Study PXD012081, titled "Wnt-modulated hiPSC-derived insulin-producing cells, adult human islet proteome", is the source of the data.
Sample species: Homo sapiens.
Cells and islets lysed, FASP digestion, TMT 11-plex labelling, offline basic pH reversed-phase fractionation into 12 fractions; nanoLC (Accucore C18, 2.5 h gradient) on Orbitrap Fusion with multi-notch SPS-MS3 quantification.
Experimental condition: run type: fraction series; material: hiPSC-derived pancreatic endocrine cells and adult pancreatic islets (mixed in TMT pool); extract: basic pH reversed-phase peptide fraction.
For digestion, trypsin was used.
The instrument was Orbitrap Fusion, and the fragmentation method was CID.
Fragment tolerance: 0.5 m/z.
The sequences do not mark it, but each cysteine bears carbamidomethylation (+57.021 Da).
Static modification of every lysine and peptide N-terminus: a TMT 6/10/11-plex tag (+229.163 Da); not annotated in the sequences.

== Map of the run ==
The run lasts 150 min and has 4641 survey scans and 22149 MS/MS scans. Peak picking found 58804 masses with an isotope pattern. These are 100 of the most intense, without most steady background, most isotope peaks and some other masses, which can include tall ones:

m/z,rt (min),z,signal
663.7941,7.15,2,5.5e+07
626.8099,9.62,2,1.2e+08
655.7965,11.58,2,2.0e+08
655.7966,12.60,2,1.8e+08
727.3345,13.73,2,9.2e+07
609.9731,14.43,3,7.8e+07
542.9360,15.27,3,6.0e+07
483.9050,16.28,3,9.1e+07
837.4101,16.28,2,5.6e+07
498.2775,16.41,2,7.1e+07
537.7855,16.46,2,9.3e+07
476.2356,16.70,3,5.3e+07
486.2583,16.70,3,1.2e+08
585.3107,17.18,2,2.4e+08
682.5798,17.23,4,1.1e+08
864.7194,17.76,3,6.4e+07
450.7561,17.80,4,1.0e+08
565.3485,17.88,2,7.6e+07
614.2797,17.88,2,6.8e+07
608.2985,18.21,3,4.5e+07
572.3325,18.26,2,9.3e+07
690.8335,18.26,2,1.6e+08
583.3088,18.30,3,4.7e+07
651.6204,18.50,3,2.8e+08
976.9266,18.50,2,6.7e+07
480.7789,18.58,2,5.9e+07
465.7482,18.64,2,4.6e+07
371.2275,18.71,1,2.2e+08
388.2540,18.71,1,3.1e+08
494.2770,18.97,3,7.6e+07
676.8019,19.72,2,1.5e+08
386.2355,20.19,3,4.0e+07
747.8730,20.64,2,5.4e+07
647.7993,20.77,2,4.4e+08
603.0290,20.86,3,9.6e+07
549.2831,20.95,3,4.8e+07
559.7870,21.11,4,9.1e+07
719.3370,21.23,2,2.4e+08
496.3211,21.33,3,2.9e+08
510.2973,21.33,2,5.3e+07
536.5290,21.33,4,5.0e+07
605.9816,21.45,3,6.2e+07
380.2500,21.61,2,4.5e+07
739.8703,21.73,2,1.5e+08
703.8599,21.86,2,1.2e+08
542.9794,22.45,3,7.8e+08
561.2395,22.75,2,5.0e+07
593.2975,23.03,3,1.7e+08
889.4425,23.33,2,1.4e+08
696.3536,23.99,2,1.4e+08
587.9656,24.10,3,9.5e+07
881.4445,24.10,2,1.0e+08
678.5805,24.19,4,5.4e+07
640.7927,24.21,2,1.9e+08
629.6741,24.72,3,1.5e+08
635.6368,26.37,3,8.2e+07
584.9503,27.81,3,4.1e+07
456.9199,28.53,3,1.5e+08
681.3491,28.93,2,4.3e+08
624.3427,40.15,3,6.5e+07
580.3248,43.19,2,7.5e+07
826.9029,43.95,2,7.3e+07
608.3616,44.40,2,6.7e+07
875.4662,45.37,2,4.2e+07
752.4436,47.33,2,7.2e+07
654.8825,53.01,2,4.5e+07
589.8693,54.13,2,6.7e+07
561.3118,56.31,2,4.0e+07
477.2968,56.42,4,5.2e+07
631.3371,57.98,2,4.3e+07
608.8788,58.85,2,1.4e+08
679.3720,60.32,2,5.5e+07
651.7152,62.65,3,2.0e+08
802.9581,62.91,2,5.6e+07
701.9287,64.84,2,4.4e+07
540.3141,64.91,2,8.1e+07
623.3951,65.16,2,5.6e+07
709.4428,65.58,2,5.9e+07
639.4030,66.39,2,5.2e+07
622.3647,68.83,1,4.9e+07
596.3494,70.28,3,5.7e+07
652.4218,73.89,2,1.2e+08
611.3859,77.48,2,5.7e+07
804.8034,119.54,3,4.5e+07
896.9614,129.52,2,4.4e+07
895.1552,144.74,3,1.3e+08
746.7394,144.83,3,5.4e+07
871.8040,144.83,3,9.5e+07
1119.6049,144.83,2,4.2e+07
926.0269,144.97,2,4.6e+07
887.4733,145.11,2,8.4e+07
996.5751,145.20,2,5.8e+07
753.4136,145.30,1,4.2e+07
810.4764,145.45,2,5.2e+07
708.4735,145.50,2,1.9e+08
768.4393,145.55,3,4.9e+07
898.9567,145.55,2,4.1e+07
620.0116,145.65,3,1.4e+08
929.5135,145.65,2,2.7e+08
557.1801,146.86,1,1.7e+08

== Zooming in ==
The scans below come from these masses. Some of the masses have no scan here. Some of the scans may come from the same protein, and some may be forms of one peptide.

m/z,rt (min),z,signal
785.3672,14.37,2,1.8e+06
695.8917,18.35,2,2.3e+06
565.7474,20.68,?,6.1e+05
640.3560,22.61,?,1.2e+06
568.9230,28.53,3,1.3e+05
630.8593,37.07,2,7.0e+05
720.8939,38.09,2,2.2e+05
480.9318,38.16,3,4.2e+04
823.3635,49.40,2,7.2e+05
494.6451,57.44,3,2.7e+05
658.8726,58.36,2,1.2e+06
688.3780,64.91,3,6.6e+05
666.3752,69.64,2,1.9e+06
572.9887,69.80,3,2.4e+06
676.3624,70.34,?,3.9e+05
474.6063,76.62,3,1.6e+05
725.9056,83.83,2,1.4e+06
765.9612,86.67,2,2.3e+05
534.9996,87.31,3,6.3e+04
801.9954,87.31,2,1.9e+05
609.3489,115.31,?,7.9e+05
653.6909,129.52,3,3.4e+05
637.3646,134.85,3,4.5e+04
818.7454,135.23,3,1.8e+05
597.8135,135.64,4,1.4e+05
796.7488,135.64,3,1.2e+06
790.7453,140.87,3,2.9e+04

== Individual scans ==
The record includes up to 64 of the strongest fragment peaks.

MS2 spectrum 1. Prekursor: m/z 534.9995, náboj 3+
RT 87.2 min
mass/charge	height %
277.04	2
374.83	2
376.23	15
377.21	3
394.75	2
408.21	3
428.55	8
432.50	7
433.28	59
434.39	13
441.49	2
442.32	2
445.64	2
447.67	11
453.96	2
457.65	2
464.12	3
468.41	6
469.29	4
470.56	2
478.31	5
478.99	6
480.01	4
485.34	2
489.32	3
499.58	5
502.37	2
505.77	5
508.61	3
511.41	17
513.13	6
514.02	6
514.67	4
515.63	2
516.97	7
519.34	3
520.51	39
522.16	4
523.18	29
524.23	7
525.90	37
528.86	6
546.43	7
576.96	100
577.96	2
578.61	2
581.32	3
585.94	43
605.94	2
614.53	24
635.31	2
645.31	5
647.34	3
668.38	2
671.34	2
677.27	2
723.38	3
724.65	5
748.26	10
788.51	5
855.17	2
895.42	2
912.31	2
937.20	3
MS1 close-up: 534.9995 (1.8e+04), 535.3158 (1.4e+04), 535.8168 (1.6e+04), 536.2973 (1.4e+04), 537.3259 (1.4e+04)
Match: SSLQPITTLGK
Match probability: 99%
Source protein: Inactive tyrosine-protein kinase 7 (PTK7, Q13308)
Marked peaks:
  374.83 y5(2+)
  376.23 y1
  377.21 y1 13C
  428.55 b6(2+)
  433.28 y2
  434.39 y2 13C
  489.32 a3
  520.51 b8-H2O(2+)
  546.43 y3
  576.96 b9-H2O(2+)
  585.94 b9(2+)
  614.53 b10(2+)
  645.31 b4
  647.34 y4
  748.26 y5

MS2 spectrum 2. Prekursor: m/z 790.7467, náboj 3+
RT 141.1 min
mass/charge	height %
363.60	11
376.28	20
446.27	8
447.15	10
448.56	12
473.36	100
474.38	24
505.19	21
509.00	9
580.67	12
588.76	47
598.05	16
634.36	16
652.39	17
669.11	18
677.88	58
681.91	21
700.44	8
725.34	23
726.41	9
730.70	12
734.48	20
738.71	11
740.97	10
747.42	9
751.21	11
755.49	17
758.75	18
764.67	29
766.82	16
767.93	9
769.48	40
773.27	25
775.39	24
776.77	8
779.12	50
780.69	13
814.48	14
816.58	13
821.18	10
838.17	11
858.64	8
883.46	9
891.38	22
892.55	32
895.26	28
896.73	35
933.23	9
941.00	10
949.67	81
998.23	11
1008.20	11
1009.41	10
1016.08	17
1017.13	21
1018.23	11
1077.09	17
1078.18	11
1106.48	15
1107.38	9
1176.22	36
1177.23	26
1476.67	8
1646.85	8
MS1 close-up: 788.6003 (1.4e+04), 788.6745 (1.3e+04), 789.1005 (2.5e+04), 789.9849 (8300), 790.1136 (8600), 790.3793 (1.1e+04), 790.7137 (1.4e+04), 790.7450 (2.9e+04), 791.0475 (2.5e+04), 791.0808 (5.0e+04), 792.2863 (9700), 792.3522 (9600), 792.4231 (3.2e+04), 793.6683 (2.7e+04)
Match: ESGTD(-18.01)DFNVWIGLHDPK
Match probability: 30%
Next best: ESGTDD(-18.01)FNVWIGLHDPK, probability 30%; ESGT(-18.01)DDFNVWIGLHDPK, probability 20%; ES(-18.01)GTDDFNVWIGLHDPK, probability 5%
Too few site-determining ions to place the modification firmly.
Source protein: Lithostathine-1-alpha (REG1A, P05451)
Marked peaks, taking the likeliest candidate:
  376.28 y1
  446.27 b2
  473.36 y2
  474.38 y2 13C
  588.76 b9(2+)
  598.05 y8(2+)
  681.91 b10(2+)
  725.34 y4
  726.41 y4 13C
  738.71 b11(2+)
  766.82 b12(2+)
  814.48 b13-H2O(2+)
  895.26 y6
  949.67 b15(2+)
  998.23 b16(2+) or y16-NH3(2+)
  1176.22 b9
  1177.23 b9 13C

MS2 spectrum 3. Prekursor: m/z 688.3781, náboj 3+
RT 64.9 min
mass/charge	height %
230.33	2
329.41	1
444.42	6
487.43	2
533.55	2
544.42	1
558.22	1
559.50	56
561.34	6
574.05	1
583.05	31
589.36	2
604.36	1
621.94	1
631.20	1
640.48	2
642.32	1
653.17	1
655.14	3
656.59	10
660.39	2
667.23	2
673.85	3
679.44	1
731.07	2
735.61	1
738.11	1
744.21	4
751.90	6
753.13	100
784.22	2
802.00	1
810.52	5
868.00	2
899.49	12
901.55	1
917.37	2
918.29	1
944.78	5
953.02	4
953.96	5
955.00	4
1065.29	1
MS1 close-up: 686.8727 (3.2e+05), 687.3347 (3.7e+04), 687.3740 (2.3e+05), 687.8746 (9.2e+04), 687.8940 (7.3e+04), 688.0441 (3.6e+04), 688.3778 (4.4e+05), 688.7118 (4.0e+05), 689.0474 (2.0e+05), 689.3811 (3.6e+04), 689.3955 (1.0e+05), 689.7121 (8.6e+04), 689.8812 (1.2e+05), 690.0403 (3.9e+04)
Match: VDDPQDVFKPTTSR
Match probability: 99%
Source protein: Isoform 8 of SUN domain-containing protein 1 (SUN1, O94901-9) (or a close relative)
Marked peaks:
  444.42 b2
  533.55 y7(2+)
  559.50 b3
  561.34 y5
  583.05 y8(2+)
  640.48 y9(2+)
  656.59 b4
  751.90 b9(2+)
  753.13 y11(2+)
  810.52 y12(2+)
  899.49 b6

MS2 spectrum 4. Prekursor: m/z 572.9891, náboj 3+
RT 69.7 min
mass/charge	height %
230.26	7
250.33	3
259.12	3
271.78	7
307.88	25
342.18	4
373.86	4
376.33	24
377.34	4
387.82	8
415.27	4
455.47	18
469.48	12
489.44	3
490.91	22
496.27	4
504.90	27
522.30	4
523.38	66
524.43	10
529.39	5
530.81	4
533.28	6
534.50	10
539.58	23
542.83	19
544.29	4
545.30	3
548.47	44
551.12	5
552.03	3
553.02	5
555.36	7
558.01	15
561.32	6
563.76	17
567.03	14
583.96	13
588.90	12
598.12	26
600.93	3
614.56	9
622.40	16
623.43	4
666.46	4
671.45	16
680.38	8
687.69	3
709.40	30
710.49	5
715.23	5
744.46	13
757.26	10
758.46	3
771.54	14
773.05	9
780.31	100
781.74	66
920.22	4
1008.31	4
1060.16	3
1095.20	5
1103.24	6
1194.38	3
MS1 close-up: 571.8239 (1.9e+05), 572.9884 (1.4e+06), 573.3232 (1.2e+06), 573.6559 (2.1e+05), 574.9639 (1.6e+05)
Match: LRDCYASVFK
Match probability: 99%
Source protein: CTP synthase 2 (CTPS2, Q9NRF8)
Marked peaks:
  250.33 b2(2+)
  307.88 b3(2+)
  376.33 y1
  377.34 y1 13C
  387.82 b4(2+)
  469.48 b5(2+)
  504.90 b6(2+)
  523.38 y2
  524.43 y2 13C
  548.47 b7(2+)
  567.03 precursor-H2O(3+)
  588.90 b8-H2O(2+)
  598.12 b8(2+)
  622.40 y3
  623.43 y3 13C
  671.45 b9(2+)
  709.40 y4
  710.49 y4 13C
  780.31 y5

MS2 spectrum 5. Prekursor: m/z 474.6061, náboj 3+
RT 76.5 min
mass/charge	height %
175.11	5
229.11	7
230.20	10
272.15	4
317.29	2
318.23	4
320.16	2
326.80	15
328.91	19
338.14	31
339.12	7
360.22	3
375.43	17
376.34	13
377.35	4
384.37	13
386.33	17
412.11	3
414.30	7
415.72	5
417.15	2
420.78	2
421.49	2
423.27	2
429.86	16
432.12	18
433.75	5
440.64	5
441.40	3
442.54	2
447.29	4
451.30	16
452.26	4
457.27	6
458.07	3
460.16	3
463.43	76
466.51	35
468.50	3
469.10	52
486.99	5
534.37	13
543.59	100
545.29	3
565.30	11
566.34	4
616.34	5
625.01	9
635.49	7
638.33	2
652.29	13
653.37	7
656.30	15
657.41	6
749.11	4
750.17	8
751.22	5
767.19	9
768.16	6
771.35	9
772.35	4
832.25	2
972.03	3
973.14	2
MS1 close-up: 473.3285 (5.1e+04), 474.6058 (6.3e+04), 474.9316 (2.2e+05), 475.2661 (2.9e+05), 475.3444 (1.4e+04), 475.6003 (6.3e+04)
Match: not identified

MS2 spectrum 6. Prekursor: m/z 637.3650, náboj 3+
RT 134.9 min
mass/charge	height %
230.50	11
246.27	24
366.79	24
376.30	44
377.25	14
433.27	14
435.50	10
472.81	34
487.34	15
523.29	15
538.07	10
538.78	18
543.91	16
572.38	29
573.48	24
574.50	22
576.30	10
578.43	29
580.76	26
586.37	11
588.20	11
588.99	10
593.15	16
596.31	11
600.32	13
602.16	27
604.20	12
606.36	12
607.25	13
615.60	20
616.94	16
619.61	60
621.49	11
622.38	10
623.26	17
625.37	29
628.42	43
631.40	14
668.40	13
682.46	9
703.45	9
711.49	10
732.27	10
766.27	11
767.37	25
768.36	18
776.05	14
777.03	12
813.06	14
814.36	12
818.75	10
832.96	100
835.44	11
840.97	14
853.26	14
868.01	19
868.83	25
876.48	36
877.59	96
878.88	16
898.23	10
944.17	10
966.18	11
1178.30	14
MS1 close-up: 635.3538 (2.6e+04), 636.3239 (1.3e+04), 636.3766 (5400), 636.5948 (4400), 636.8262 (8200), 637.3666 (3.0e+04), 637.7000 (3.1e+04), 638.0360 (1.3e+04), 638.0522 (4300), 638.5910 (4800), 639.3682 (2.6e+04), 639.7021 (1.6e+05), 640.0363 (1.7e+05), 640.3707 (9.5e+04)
Match: EFLFSLPDKEAR
Match probability: 99%
Source protein: ATPase family AAA domain-containing protein 2 (ATAD2, Q6PL18)
Marked peaks:
  246.27 y2
  366.79 y4(2+)
  472.81 y6(2+)
  619.61 b3
  732.27 y4
  766.27 b4
  832.96 b10(2+)
  835.44 b5-H2O
  868.83 b11(2+)

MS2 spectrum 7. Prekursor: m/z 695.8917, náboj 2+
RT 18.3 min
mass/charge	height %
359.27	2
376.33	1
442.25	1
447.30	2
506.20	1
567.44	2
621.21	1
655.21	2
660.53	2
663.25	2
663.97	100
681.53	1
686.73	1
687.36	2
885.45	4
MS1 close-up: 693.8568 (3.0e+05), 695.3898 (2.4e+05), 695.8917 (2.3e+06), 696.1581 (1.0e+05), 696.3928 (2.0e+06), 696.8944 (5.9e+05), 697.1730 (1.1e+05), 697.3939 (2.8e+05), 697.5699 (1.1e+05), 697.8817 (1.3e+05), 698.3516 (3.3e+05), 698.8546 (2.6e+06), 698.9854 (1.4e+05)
Match: EM(+15.99)PQNVAK
Match probability: 90%
Source protein: RNA-binding protein Nova-1 (NOVA1, P51513)
Marked peaks:
  376.33 y1
  447.30 y2
  660.53 y4
  885.45 y6

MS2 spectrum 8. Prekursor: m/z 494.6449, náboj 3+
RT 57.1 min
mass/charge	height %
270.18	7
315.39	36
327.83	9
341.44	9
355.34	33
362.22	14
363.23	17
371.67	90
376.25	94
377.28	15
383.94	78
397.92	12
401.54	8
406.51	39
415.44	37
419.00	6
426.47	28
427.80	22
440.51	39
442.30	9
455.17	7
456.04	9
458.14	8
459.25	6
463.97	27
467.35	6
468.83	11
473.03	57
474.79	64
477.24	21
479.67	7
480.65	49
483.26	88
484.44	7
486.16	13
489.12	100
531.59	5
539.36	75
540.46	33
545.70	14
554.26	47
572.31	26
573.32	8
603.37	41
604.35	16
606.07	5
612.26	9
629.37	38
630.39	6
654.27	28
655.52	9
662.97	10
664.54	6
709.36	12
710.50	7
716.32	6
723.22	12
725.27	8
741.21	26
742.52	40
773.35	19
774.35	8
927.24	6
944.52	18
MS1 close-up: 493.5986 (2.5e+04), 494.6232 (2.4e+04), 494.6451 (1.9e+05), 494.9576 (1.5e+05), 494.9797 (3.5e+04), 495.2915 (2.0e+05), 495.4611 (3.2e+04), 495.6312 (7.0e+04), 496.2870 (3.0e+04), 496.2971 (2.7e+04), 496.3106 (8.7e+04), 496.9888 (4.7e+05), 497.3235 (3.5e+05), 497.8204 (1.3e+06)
Match: not identified

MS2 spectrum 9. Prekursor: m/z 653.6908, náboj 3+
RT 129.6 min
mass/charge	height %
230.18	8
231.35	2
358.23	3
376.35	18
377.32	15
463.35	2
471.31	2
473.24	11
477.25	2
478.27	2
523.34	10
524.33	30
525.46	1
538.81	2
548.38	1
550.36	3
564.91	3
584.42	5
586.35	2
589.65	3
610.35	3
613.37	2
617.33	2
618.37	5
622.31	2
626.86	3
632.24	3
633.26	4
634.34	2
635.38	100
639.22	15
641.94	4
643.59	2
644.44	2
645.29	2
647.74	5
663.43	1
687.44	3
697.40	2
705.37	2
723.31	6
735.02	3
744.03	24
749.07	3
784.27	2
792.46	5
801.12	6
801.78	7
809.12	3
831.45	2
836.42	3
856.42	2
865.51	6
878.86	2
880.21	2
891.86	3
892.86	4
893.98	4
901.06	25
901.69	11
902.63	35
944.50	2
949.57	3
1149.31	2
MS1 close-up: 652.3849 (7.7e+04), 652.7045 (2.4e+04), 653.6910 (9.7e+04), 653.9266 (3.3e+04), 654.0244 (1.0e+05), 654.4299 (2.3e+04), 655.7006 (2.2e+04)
Match: ELNAEPSQM(+15.99)QIPK
Match probability: 50%
Next best: CSSSASSKQNSK at M+1, probability 10%
More than one peptide fits the precursor and some of the fragments.
Source protein: Partitioning defective 3 homolog (PARD3, Q8TEW0), if the peptide is right
Marked peaks, taking the likeliest candidate:
  376.35 y1
  473.24 y2
  639.22 b4-H2O
  744.03 b11(2+)
  801.12 y12(2+)
  865.51 b6-H2O

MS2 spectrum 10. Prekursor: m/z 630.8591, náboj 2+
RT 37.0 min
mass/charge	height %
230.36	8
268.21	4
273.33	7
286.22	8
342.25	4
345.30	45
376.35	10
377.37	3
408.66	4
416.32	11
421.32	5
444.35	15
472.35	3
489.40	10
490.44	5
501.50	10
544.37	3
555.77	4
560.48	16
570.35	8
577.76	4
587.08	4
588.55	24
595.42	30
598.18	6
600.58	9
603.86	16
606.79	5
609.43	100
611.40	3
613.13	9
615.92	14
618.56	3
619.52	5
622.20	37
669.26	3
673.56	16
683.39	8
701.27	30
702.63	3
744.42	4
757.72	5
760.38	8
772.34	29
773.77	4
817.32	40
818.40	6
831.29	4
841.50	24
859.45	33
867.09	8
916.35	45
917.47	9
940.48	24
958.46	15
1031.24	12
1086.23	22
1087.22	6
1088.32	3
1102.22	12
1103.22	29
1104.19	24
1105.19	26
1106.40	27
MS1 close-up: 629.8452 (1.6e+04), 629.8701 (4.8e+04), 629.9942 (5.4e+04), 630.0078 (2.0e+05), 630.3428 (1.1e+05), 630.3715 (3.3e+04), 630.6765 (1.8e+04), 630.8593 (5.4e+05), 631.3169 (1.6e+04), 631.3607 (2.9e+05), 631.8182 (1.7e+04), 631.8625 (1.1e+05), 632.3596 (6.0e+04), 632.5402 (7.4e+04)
Match: DVGSLASVQR
Match probability: 99%
Source protein: Epiplakin (EPPK1, P58107)
Marked peaks:
  345.30 b1
  416.32 a2
  444.35 b2
  472.35 y4-NH3
  489.40 y4
  560.48 y5 or a4
  570.35 b4-H2O
  622.20 precursor-H2O(2+)
  683.39 b5-H2O
  701.27 b5
  744.42 a6
  760.38 y7
  772.34 b6
  817.32 y8
  818.40 y8 13C
  841.50 b7-H2O
  859.45 b7
  916.35 y9
  917.47 y9 13C
  940.48 b8-H2O
  958.46 b8

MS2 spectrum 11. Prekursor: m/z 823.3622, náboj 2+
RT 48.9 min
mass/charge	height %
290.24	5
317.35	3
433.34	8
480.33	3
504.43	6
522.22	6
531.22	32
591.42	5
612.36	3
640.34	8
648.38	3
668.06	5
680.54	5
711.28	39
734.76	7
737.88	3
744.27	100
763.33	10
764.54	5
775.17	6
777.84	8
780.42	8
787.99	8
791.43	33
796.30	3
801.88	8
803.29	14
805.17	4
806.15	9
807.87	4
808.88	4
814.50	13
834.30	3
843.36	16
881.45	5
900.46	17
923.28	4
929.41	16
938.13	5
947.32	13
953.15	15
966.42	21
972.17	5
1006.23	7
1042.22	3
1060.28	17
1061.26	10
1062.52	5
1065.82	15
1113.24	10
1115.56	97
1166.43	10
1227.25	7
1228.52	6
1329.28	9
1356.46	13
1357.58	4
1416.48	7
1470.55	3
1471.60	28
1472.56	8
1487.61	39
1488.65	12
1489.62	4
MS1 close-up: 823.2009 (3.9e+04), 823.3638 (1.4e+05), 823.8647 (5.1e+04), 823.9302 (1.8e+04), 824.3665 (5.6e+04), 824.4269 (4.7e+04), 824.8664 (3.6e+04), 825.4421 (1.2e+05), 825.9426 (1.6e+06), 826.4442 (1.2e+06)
Match: SYCYYFNEDR
Match probability: 99%
Source protein: Lithostathine-1-alpha (REG1A, P05451)
Marked peaks:
  290.24 y2
  480.33 b2
  612.36 a3
  640.34 b3
  803.29 b4
  814.50 precursor-H2O(2+)
  843.36 y6
  966.42 b5
  1166.43 y8
  1356.46 b8
  1357.58 b8 13C
  1471.60 b9
  1472.56 b9 13C

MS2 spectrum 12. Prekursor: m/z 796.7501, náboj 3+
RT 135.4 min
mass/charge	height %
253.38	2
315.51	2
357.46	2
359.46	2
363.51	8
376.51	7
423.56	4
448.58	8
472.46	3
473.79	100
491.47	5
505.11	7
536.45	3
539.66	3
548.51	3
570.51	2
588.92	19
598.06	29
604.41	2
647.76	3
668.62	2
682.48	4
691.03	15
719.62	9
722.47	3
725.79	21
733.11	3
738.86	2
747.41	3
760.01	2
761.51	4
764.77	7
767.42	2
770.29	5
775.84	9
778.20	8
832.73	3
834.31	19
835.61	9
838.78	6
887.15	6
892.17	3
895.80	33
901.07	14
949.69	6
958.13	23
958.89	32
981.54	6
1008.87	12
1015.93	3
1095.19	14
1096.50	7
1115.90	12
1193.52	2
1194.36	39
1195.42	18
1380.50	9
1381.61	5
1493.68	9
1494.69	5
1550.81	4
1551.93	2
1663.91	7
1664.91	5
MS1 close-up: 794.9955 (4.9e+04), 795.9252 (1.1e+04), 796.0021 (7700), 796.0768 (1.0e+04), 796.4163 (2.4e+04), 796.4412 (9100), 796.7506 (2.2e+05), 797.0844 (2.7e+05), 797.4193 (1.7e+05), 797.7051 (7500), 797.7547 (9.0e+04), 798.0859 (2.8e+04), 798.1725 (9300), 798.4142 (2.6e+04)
Match: ESGTDDFNVWIGLHDPK
Match probability: 99%
Source protein: Lithostathine-1-alpha (REG1A, P05451)
Marked peaks:
  363.51 y4(2+)
  376.51 y1
  448.58 y6(2+)
  473.79 y2
  505.11 y7(2+)
  548.51 b8(2+)
  570.51 y3-H2O
  588.92 b9-H2O(2+) or y8-H2O(2+)
  598.06 y8(2+) or b9(2+)
  604.41 b4
  647.76 y9(2+)
  691.03 b10(2+)
  719.62 b5
  725.79 y4
  747.41 b11(2+)
  775.84 b12(2+)
  778.20 y11(2+)
  832.73 b13(2+)
  834.31 b6
  835.61 y12(2+)
  838.78 y5
  892.17 b14-H2O(2+)
  895.80 y6
  901.07 b14(2+)
  949.69 b15-H2O(2+)
  958.89 b15(2+)
  981.54 b7
  1008.87 y7
  1015.93 y16(2+)
  1194.36 b9
  1195.42 b9 13C
  1380.50 b10
  1381.61 b10 13C
  1493.68 b11
  1494.69 b11 13C
  1550.81 b12
  1551.93 b12 13C
  1663.91 b13
  1664.91 b13 13C

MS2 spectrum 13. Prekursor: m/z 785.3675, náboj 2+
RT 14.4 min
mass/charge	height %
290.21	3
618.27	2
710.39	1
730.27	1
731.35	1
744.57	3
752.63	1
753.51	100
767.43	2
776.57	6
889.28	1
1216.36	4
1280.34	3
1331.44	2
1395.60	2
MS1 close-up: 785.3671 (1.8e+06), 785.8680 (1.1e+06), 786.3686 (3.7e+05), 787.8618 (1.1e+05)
Match: STTQELM(+15.99)EDDR
Match probability: 90%
Source protein: Epiplakin (EPPK1, P58107)
Marked peaks:
  290.21 y2
  618.27 y10-H2O(2+)
  1280.34 b9
  1395.60 b10

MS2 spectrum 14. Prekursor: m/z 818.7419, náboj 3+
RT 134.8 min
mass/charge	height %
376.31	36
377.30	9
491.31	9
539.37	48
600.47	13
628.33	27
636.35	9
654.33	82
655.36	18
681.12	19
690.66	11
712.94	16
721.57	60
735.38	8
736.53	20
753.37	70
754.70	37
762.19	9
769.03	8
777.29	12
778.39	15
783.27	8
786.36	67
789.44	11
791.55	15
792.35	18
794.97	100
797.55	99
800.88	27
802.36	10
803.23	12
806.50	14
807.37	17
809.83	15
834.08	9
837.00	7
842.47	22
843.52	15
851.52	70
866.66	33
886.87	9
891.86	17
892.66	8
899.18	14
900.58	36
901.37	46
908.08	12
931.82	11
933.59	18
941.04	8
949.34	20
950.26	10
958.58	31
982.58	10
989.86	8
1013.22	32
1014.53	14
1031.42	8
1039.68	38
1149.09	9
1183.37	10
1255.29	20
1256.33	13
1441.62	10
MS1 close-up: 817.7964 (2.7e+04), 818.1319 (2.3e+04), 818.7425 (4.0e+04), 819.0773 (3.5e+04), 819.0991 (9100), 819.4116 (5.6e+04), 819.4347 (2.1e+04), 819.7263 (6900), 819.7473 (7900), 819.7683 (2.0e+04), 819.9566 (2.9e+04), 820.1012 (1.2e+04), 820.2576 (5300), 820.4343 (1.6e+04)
Match: FNSGTYNNQWM(+15.99)IVDYK
Match probability: 99%
Source protein: Putative phospholipase B-like 2 (PLBD2, Q8NHP8)
Marked peaks:
  376.31 y1
  491.31 b2
  539.37 y2
  600.47 y7(2+)
  628.33 b9(2+)
  636.35 y3-H2O
  654.33 y3
  655.36 y3 13C
  721.57 y9(2+) or b10(2+)
  735.38 y4-H2O
  753.37 y4
  778.39 y10(2+)
  794.97 b11(2+)
  842.47 b12-H2O(2+)
  851.52 b12(2+)
  866.66 y5
  891.86 b13-H2O(2+)
  901.37 b13(2+)
  958.58 b14(2+)
  982.58 y14(2+)
  1013.22 b7 or y6
  1039.68 y15(2+)
  1441.62 b10 or y9

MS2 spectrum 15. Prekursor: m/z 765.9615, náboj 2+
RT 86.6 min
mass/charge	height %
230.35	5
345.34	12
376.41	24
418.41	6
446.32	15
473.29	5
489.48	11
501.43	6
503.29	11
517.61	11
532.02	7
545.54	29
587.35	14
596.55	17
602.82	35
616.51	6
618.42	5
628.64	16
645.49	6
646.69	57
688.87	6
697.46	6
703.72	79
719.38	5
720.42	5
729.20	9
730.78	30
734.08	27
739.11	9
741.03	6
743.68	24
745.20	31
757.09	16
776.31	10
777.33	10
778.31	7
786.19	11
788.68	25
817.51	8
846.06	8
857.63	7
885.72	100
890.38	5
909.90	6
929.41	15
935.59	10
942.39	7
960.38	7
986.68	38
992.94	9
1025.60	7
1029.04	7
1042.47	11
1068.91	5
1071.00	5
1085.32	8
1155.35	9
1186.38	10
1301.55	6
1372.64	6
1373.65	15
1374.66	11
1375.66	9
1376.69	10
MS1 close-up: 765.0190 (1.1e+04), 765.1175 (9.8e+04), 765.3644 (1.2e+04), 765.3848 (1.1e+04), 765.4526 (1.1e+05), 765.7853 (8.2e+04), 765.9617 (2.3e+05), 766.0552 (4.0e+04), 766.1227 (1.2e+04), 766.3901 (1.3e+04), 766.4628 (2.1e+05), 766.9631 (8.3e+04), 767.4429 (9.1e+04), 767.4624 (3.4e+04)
Match: DTVTPGELLK
Match probability: 99%
Source protein: Epiplakin (EPPK1, P58107)
Marked peaks:
  345.34 b1
  376.41 y1
  418.41 a2
  446.32 b2
  489.48 y2
  517.61 a3
  545.54 b3
  602.82 y3
  618.42 a4
  628.64 b4-H2O
  646.69 b4
  743.68 b5
  757.09 precursor-H2O(2+)
  788.68 y5
  885.72 y6
  929.41 b7
  986.68 y7
  1042.47 b8
  1068.91 y8-NH3

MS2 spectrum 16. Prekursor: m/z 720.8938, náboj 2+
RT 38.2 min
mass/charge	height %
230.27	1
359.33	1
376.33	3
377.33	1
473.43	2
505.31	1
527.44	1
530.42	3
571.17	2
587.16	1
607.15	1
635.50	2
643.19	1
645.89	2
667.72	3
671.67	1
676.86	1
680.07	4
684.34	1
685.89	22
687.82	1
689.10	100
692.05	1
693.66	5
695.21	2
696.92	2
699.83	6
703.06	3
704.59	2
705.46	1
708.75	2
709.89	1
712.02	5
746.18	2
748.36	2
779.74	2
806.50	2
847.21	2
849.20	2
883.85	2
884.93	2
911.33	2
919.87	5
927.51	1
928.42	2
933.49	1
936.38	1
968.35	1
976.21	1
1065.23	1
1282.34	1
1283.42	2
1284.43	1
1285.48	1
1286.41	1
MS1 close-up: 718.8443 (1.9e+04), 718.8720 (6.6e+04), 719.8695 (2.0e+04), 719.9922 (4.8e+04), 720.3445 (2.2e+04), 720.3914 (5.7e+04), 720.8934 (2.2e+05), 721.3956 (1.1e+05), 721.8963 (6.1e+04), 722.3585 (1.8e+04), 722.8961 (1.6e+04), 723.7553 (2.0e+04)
Match: EM(+15.99)ELYGPK
Match probability: 90%
Source protein: Chromobox protein homolog 8 (CBX8, Q9HC52)
Marked peaks:
  376.33 y1
  473.43 y2
  530.42 y3
  693.66 y4
  712.02 precursor-H2O(2+)
  806.50 y5
  911.33 b5

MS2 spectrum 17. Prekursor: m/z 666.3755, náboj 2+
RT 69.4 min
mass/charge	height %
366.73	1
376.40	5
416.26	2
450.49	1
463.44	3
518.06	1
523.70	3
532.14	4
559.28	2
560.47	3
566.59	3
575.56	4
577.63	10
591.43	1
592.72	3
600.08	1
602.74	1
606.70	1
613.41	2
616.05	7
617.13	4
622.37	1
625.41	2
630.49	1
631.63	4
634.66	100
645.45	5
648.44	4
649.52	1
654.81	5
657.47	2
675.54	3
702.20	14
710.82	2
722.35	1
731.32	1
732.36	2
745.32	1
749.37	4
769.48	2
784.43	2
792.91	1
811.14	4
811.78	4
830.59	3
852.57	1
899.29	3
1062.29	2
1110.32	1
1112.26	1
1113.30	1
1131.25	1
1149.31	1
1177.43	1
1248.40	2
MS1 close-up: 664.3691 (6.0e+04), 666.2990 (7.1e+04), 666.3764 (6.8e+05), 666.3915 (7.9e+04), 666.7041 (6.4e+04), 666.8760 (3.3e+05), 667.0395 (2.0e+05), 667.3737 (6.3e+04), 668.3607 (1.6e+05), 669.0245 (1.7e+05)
Match: GEM(+15.99)FVFK
Match probability: 90%
Source protein: Matrix metalloproteinase-14 (MMP14, P50281) (or a close relative)
Marked peaks:
  376.40 y1
  416.26 b2
  657.47 precursor-H2O(2+)
  769.48 y4

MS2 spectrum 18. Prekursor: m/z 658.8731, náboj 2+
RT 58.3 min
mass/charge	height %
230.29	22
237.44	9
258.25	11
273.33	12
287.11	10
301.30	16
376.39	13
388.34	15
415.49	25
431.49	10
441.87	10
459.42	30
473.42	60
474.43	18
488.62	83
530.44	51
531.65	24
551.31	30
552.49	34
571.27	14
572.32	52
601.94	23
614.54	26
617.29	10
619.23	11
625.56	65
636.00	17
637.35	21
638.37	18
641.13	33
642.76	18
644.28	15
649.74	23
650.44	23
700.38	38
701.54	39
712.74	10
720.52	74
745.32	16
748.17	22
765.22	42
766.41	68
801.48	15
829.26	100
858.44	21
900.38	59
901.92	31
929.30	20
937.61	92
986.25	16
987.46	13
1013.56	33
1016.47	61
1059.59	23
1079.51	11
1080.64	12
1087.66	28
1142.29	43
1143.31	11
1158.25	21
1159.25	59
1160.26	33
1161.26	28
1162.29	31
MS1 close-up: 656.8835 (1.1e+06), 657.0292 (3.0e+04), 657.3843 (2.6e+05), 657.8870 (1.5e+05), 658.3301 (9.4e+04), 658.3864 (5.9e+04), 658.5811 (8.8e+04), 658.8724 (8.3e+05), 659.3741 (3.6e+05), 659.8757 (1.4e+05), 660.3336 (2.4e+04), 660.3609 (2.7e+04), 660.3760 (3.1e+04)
Match: ASALQEALER
Match probability: 99%
Source protein: Aromatic-L-amino-acid decarboxylase (DDC, P20711)
Marked peaks:
  273.33 a1
  287.11 y2-NH3
  301.30 b1
  388.34 b2
  459.42 b3
  572.32 b4
  617.29 y5
  649.74 precursor-H2O(2+)
  700.38 b5
  745.32 y6
  829.26 b6
  858.44 y7
  900.38 b7
  929.30 y8
  1013.56 b8
  1016.47 y9

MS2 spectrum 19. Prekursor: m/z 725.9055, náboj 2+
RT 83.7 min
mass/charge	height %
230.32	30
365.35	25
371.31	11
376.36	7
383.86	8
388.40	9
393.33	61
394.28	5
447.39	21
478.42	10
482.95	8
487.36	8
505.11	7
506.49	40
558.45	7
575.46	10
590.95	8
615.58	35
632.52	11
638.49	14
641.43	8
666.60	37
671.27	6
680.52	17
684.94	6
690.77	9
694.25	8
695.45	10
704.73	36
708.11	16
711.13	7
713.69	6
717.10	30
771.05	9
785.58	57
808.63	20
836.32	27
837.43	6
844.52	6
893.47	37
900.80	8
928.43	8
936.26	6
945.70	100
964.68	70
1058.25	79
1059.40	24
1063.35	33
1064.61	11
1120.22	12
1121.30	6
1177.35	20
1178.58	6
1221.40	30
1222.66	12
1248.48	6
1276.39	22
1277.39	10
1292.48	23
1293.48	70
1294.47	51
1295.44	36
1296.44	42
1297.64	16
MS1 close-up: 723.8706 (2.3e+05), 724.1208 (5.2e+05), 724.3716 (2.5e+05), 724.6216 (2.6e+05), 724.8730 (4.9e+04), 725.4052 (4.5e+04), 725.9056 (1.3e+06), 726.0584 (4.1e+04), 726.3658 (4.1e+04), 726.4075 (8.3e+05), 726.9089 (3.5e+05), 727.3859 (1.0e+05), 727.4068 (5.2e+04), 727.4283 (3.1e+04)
Match: YLCGLGAVGGVR
Match probability: 99%
Source protein: Epiplakin (EPPK1, P58107)
Marked peaks:
  365.35 a1
  371.31 y4-NH3
  388.40 y4
  393.33 b1
  394.28 b1 13C
  478.42 a2
  487.36 y5
  506.49 b2
  558.45 y6
  615.58 y7
  638.49 a3
  666.60 b3
  695.45 a4
  717.10 precursor-H2O(2+)
  785.58 y9
  808.63 a5
  836.32 b5
  837.43 b5 13C
  893.47 b6
  945.70 y10
  964.68 b7

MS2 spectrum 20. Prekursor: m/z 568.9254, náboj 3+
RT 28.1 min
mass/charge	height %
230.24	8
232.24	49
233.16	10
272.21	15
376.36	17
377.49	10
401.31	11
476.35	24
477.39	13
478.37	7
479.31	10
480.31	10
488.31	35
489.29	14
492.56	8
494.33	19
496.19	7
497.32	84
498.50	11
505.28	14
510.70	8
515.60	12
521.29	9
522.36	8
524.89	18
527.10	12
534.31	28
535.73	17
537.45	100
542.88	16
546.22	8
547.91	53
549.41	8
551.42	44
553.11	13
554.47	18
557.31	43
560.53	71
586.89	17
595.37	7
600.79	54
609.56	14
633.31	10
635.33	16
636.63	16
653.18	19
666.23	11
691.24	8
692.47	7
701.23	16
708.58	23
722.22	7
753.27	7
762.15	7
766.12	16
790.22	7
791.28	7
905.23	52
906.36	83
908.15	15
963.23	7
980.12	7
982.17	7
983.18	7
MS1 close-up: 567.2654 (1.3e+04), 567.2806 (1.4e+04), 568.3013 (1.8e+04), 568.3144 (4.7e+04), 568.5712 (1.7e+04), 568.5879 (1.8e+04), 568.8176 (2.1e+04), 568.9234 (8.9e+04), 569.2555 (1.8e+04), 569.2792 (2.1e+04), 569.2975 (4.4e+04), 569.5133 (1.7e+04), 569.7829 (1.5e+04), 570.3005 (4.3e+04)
Match: YSDASDDSFSEPR
Match probability: 90%
Source protein: CTP synthase 2 (CTPS2, Q9NRF8)
Marked peaks:
  272.21 y2
  401.31 y3
  480.31 b2
  488.31 y4
  489.29 y4 13C
  492.56 b7(2+)
  535.73 b8(2+)
  595.37 b3
  609.56 b9(2+)
  635.33 y5
  653.18 b10(2+)
  666.23 b4
  722.22 y6
  753.27 b5
  766.12 b12(2+)

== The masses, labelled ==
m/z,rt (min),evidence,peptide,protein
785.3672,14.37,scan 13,STTQELM(+15.99)EDDR,EPPK1
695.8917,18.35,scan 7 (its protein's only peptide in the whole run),EM(+15.99)PQNVAK,NOVA1 (rests on one peptide)
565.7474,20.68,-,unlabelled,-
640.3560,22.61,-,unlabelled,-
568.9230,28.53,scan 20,YSDASDDSFSEPR,CTPS2
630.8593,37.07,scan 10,DVGSLASVQR,EPPK1
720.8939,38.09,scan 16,EM(+15.99)ELYGPK,CBX8
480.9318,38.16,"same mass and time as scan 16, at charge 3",EM(+15.99)ELYGPK,CBX8
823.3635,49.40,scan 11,SYCYYFNEDR,REG1A
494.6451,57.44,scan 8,unlabelled,-
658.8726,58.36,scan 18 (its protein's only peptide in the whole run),ASALQEALER,DDC (rests on one peptide)
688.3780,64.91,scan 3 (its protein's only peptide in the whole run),VDDPQDVFKPTTSR,SUN1 (or a close relative) (rests on one peptide)
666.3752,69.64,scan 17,GEM(+15.99)FVFK,MMP14 (or a close relative)
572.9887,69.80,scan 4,LRDCYASVFK,CTPS2
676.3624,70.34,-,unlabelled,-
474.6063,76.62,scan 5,unlabelled,-
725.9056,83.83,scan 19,YLCGLGAVGGVR,EPPK1
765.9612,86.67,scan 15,DTVTPGELLK,EPPK1
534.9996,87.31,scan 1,SSLQPITTLGK,PTK7
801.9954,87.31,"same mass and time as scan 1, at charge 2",SSLQPITTLGK,PTK7
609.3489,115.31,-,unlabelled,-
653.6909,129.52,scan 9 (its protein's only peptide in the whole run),ELNAEPSQM(+15.99)QIPK (uncertain),"PARD3, if the peptide is right (rests on one peptide)"
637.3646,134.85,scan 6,EFLFSLPDKEAR,ATAD2
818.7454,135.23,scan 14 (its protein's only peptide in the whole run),FNSGTYNNQWM(+15.99)IVDYK,PLBD2 (rests on one peptide)
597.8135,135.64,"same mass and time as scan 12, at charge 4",ESGTDDFNVWIGLHDPK,REG1A
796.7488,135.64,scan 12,ESGTDDFNVWIGLHDPK,REG1A
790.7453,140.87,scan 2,ESGTD(-18.01)DFNVWIGLHDPK (site uncertain),REG1A

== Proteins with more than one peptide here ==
- Scans 2, 11 and 12: 2 peptides of Lithostathine-1-alpha (REG1A, P05451). These scans cover residues 45-54 and 90-106 of its 166 residues.
- Scans 4 and 20: 2 peptides of CTP synthase 2 (CTPS2, Q9NRF8). These scans cover residues 310-319 and 567-579 of its 586 residues.
- Scans 10, 13, 15 and 19: 4 peptides of Epiplakin (EPPK1, P58107). These scans cover residues 565-574, 595-604, 925-936 and 2205-2215 of its 5088 residues.